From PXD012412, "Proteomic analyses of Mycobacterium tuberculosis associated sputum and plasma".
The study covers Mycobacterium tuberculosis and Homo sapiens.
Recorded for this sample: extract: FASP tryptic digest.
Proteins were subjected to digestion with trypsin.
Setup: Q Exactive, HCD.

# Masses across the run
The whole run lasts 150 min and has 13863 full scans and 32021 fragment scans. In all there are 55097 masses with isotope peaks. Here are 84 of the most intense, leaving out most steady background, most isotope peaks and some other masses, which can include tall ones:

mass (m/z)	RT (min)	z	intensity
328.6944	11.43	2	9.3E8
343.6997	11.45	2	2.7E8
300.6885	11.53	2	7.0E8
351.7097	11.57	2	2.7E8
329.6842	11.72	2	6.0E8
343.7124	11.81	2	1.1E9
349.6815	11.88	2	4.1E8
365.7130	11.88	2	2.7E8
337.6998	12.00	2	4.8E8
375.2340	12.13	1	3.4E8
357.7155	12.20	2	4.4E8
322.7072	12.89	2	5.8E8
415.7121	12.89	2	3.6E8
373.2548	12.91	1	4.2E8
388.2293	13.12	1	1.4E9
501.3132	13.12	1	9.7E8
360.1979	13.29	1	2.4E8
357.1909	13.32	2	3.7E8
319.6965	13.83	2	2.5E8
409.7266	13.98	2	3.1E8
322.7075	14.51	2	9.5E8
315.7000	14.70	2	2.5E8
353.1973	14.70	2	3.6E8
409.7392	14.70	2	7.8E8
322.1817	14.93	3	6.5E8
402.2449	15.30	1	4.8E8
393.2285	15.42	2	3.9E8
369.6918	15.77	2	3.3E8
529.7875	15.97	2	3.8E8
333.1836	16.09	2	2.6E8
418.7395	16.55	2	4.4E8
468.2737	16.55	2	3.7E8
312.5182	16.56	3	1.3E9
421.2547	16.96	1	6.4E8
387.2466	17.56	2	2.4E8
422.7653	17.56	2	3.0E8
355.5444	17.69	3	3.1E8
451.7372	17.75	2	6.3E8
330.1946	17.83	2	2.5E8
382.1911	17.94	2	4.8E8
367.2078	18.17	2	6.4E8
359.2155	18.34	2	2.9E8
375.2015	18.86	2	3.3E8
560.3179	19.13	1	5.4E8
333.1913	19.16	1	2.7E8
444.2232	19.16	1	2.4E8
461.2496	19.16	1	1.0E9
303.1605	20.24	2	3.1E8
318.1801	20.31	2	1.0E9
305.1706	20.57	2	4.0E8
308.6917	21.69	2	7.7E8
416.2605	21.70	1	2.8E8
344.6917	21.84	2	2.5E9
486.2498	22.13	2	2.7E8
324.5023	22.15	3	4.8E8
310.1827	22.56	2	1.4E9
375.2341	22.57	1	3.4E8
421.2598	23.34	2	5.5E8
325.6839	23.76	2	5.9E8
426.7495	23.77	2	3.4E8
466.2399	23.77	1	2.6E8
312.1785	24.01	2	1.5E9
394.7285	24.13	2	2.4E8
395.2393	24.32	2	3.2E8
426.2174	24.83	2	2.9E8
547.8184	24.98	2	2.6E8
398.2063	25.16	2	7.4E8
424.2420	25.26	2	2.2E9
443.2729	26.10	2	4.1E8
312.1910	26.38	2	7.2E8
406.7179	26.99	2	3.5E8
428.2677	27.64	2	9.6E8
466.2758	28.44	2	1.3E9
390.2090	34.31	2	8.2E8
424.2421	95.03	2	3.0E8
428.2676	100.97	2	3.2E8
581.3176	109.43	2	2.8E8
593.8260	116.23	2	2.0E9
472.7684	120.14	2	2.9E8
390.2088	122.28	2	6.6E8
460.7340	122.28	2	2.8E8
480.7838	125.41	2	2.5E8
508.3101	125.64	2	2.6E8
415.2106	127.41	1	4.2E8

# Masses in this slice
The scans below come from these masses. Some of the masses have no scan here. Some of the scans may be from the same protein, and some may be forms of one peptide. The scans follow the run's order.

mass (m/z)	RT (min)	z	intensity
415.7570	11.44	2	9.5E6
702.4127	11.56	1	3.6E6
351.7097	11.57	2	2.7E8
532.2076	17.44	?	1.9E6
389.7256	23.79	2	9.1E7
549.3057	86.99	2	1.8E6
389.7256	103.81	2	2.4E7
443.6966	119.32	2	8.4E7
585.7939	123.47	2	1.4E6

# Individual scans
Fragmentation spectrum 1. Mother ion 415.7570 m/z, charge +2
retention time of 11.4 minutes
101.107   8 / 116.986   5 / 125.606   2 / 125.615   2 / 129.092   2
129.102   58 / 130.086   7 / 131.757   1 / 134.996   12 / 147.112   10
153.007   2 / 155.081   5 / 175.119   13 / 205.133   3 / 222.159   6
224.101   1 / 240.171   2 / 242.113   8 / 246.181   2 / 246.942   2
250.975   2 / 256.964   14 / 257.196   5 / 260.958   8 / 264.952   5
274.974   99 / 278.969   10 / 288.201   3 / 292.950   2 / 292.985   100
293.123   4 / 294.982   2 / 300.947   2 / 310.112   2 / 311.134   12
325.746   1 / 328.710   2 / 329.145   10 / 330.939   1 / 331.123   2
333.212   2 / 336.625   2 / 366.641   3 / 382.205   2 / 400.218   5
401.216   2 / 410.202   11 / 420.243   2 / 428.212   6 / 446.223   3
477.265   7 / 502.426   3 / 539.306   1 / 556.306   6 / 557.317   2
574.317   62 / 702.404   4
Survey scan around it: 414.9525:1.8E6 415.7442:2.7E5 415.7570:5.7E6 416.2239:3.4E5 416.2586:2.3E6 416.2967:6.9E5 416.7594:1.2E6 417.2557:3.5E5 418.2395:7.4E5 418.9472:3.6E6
Leading candidate: KKPGSSVK (almost certain)
Source protein: Immunoglobulin heavy variable 1-69D (IGHV1-69D, A0A0B4J2H0) (or a close relative)
Fragment assignments:
mz,ion
101.107,a1
129.102,y1-H2O
130.086,y1-NH3
147.112,y1
224.101,int(PGS-H2O)
240.171,b2-NH3
242.113,int(PGS)
246.181,y2
257.196,b2
329.145,int(PGSS)
333.212,y3
420.243,y4
428.212,int(PGSSV)
477.265,y5
556.306,y6-H2O
574.317,y6

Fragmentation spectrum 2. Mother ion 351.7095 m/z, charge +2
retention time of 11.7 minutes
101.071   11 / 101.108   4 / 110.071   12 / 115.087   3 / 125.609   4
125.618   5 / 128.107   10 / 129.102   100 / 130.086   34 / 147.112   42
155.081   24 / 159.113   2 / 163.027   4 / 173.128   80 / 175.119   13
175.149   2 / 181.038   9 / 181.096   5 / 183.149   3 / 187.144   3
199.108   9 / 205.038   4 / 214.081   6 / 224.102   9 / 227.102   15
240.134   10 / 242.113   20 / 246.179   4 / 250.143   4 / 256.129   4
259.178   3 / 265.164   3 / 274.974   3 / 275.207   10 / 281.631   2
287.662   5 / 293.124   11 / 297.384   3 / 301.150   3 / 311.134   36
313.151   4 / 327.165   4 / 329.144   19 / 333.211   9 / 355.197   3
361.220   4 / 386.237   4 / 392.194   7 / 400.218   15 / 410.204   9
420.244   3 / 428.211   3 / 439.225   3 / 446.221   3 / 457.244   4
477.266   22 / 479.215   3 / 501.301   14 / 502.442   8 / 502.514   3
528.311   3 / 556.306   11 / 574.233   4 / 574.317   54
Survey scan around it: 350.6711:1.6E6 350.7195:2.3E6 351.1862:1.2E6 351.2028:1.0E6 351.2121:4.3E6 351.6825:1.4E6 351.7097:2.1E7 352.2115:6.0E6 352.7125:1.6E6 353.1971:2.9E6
Relative to scan 1, this peptide measures about 128.10 Da lighter. The peaks in common include that scan's y1, y2, y3, y4, y5 and y6.
Leading candidate: KPGSSVK (almost certain)
Source protein: Immunoglobulin heavy variable 1-69D (IGHV1-69D, A0A0B4J2H0) (or a close relative)
Fragment assignments:
mz,ion
101.108,a1
129.102,y1-H2O
130.086,y1-NH3
147.112,y1
224.102,int(PGS-H2O)
242.113,int(PGS)
246.179,y2
265.164,b3-H2O
287.662,y6^2+
329.144,int(PGSS)
333.211,y3
420.244,y4
428.211,int(PGSSV)
439.225,b5-H2O
477.266,y5
528.311,a6
556.306,b6
574.317,y6

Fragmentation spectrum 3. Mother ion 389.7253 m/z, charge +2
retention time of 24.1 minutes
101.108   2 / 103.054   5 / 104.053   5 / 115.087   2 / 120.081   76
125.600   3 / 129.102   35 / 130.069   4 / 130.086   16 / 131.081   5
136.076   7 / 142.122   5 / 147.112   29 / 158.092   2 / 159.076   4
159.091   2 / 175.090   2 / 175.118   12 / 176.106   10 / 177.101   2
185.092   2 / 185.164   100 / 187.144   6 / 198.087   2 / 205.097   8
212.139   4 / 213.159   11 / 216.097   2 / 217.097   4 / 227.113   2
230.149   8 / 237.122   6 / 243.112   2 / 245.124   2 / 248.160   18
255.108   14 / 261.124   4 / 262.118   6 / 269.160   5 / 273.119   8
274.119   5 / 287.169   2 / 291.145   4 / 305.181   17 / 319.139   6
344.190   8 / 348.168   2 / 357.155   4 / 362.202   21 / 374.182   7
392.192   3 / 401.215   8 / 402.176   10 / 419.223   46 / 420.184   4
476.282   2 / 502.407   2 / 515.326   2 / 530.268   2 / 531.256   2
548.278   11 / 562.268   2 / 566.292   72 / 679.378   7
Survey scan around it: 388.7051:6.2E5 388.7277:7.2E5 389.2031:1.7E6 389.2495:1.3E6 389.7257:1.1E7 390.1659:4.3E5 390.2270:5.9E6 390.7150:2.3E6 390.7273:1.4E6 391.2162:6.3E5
Leading candidate: LVFASNK (more likely than not)
Source protein: Calicin (CCIN, Q13939), if the peptide is right
Fragment assignments:
mz,ion
101.108,Imm-K
120.081,Imm-F
129.102,y1-H2O
130.086,y1-NH3
131.081,int(AS-CO)
147.112,y1
159.076,int(AS)
185.164,a2
213.159,b2
255.108,int(ASN-H2O)
273.119,int(ASN)
401.215,y4-H2O
419.223,y4
548.278,y5-H2O
566.292,y5

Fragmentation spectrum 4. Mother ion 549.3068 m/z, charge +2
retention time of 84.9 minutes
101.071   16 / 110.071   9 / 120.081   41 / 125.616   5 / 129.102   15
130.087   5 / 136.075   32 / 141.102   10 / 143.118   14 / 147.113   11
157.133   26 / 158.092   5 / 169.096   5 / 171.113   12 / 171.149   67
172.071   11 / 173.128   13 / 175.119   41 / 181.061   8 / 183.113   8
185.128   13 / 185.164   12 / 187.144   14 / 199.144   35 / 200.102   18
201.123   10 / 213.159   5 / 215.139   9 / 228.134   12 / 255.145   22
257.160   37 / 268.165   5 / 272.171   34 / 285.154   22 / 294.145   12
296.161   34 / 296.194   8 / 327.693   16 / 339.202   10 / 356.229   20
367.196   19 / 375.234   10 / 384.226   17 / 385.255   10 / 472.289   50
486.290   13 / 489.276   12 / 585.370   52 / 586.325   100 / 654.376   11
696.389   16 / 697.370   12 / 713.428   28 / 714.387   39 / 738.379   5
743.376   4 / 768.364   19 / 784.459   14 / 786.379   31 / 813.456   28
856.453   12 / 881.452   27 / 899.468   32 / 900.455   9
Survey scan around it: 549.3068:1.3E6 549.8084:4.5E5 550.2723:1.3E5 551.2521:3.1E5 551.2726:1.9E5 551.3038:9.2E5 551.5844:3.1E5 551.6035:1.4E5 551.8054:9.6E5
Leading candidate: GGGLVQPGGSLR (almost certain)
Source protein: Immunoglobulin heavy variable 3-7 (IGHV3-7, P01780) (or a close relative)
Fragment assignments:
mz,ion
101.071,Imm-Q
158.092,y1-NH3
172.071,b3
175.119,y1
228.134,int(GGL)
257.160,a4
285.154,b4
356.229,a5
375.234,y3
384.226,b5
489.276,y5
586.325,y6
714.387,y7
813.456,y8

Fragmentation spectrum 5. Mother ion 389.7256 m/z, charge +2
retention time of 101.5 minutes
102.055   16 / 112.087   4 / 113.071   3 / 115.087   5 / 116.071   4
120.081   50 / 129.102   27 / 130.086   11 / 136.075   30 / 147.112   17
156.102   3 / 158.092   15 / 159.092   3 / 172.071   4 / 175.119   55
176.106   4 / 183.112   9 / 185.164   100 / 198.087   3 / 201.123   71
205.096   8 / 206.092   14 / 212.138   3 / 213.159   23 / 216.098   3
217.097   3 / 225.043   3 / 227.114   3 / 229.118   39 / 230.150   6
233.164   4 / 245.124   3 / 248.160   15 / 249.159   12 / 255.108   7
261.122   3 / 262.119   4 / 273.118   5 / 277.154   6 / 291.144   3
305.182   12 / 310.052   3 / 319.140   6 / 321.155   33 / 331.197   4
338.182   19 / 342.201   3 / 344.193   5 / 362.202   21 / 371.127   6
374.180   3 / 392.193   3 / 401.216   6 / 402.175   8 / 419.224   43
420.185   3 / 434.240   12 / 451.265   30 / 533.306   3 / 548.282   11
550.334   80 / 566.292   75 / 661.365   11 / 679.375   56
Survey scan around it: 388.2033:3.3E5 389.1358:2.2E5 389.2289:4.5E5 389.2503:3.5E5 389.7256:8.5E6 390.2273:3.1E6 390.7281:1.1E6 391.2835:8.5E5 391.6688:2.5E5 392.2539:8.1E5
Leading candidate: LVFASNK (about even)
Source protein: Calicin (CCIN, Q13939), if the peptide is right
Fragment assignments:
mz,ion
120.081,Imm-F
129.102,y1-H2O
130.086,y1-NH3
147.112,y1
185.164,a2
213.159,b2
255.108,int(ASN-H2O)
273.118,int(ASN)
401.216,y4-H2O
419.224,y4
420.185,int(FASN)
548.282,y5-H2O
566.292,y5

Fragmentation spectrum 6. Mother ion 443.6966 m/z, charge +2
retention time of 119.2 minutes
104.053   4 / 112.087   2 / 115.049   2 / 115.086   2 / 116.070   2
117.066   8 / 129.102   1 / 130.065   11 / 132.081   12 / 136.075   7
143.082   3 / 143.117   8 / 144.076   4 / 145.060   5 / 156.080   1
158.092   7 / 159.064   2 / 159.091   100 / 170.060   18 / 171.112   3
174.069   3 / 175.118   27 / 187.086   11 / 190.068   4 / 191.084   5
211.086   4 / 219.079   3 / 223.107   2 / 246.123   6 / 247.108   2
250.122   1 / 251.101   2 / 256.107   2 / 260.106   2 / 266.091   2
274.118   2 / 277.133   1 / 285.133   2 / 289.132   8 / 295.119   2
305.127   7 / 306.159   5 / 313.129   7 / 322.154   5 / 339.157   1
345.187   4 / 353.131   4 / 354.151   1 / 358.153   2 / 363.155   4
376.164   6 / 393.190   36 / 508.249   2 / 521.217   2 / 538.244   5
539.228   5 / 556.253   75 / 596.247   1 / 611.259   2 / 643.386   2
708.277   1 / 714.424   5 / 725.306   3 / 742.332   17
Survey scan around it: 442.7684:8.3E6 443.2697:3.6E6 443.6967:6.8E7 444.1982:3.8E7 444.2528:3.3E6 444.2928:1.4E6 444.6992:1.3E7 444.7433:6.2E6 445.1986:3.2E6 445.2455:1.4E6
Leading candidate: GSWYSMR (almost certain)
Source protein: Fibrinogen beta chain (FGB, P02675)
Fragment assignments:
mz,ion
104.053,Imm-M
112.087,Imm-R-NH3
117.066,a2
136.075,Imm-Y
145.060,b2
158.092,y1-NH3
159.091,Imm-W
175.118,y1
191.084,int(SM-CO)
219.079,int(SM)
223.107,int(YS-CO)
246.123,int(SW-CO)
251.101,int(YS)
256.107,int(SW-H2O)
274.118,int(SW)
289.132,y2-NH3
306.159,y2
313.129,b3-H2O
363.155,y5-NH3^2+
376.164,y3-NH3
393.190,y3
538.244,y4-H2O
539.228,y4-NH3
556.253,y4
725.306,y5-NH3
742.332,y5

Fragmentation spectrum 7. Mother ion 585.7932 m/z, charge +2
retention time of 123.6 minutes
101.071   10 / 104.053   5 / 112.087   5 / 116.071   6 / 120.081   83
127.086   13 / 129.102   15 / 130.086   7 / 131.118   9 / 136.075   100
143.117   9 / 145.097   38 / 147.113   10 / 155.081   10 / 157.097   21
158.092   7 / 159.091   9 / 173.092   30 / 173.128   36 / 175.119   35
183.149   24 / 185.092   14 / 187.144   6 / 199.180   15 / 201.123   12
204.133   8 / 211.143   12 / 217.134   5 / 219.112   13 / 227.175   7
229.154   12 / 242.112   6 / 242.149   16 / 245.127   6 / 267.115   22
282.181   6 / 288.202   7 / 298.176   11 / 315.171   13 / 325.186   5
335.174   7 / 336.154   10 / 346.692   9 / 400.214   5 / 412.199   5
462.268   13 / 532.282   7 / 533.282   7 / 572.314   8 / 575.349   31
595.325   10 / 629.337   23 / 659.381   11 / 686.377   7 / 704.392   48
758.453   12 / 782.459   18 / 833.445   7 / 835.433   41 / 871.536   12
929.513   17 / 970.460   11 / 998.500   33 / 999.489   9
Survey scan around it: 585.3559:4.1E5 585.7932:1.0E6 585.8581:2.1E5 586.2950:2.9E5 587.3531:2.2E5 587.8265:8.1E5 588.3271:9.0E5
Leading candidate: TAYMELSSLR (almost certain)
Source protein: Immunoglobulin heavy variable 1-69D (IGHV1-69D, A0A0B4J2H0) (or a close relative)
Fragment assignments:
mz,ion
104.053,Imm-M
112.087,Imm-R-NH3
136.075,Imm-Y
145.097,a2
155.081,b2-H2O
158.092,y1-NH3
173.092,b2
175.119,y1
288.202,y2
336.154,b3
462.268,y4
575.349,y5
686.377,y6-H2O
704.392,y6
835.433,y7
998.500,y8

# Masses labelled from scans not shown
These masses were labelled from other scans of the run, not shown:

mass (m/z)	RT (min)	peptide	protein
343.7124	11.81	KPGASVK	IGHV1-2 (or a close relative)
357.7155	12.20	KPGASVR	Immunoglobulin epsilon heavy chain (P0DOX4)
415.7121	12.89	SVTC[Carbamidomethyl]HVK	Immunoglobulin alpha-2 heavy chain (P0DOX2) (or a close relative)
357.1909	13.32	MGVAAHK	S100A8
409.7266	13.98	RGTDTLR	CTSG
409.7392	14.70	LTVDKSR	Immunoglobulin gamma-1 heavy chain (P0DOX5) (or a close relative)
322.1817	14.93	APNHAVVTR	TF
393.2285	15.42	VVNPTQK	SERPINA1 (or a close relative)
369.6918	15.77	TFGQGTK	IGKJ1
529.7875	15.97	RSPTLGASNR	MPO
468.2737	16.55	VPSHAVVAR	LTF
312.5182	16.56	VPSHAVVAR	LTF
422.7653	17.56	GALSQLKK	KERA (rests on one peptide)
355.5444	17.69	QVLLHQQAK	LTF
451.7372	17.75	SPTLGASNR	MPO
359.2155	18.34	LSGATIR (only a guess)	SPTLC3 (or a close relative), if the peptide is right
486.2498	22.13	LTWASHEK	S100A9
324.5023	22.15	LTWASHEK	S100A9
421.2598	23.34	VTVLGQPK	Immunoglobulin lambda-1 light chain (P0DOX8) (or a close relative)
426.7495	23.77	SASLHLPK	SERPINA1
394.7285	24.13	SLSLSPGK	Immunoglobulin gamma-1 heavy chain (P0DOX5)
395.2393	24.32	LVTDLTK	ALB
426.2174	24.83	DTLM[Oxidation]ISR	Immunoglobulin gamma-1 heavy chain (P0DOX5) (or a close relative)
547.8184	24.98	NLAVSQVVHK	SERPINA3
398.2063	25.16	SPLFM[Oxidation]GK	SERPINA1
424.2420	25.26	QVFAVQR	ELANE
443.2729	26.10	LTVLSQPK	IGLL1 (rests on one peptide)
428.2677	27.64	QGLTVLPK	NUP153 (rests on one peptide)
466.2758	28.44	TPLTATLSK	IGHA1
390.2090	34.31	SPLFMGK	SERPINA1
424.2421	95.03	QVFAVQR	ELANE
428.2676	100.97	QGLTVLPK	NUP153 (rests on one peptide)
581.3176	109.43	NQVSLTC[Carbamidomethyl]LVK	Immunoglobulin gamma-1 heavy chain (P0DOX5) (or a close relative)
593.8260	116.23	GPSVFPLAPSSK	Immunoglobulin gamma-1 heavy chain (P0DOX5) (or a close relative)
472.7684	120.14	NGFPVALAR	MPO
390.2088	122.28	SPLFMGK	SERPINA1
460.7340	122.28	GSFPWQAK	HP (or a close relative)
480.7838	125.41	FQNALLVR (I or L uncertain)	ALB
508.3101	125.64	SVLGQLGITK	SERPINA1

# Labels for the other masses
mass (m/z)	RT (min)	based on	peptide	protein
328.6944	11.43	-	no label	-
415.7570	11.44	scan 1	KKPGSSVK	IGHV1-69D (or a close relative)
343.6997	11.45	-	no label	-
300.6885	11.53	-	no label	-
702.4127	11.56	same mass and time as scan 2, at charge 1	KPGSSVK	IGHV1-69D (or a close relative)
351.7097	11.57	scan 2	KPGSSVK	IGHV1-69D (or a close relative)
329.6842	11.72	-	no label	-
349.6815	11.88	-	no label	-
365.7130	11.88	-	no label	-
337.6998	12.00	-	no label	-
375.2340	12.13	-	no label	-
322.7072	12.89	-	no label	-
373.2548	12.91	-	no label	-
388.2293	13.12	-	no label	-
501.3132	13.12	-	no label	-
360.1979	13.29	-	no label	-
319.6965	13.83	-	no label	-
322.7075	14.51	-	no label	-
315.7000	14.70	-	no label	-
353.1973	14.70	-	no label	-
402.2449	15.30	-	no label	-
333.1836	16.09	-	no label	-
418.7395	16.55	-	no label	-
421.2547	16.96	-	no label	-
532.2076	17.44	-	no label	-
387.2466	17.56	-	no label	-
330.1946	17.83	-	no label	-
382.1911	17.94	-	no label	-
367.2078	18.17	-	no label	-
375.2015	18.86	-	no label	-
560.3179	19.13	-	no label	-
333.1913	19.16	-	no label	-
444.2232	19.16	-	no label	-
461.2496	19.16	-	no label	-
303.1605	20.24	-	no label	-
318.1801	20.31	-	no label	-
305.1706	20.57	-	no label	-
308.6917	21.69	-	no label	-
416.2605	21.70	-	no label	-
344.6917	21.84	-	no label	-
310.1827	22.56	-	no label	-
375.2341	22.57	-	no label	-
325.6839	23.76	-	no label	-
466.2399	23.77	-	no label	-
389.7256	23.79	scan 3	LVFASNK (uncertain)	CCIN, if the peptide is right
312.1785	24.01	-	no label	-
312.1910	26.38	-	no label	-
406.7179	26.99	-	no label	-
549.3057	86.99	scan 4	GGGLVQPGGSLR	IGHV3-7 (or a close relative)
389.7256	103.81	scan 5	LVFASNK (only a guess)	CCIN, if the peptide is right
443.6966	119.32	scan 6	GSWYSMR	FGB
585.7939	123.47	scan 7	TAYMELSSLR	IGHV1-69D (or a close relative)
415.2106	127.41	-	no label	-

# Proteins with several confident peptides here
- Scans 1, 2 and 7: 3 peptides of Immunoglobulin heavy variable 1-69D (IGHV1-69D, A0A0B4J2H0). These scans cover residues 31-38 and 97-106 of its 117 residues. Each could also come from a close relative.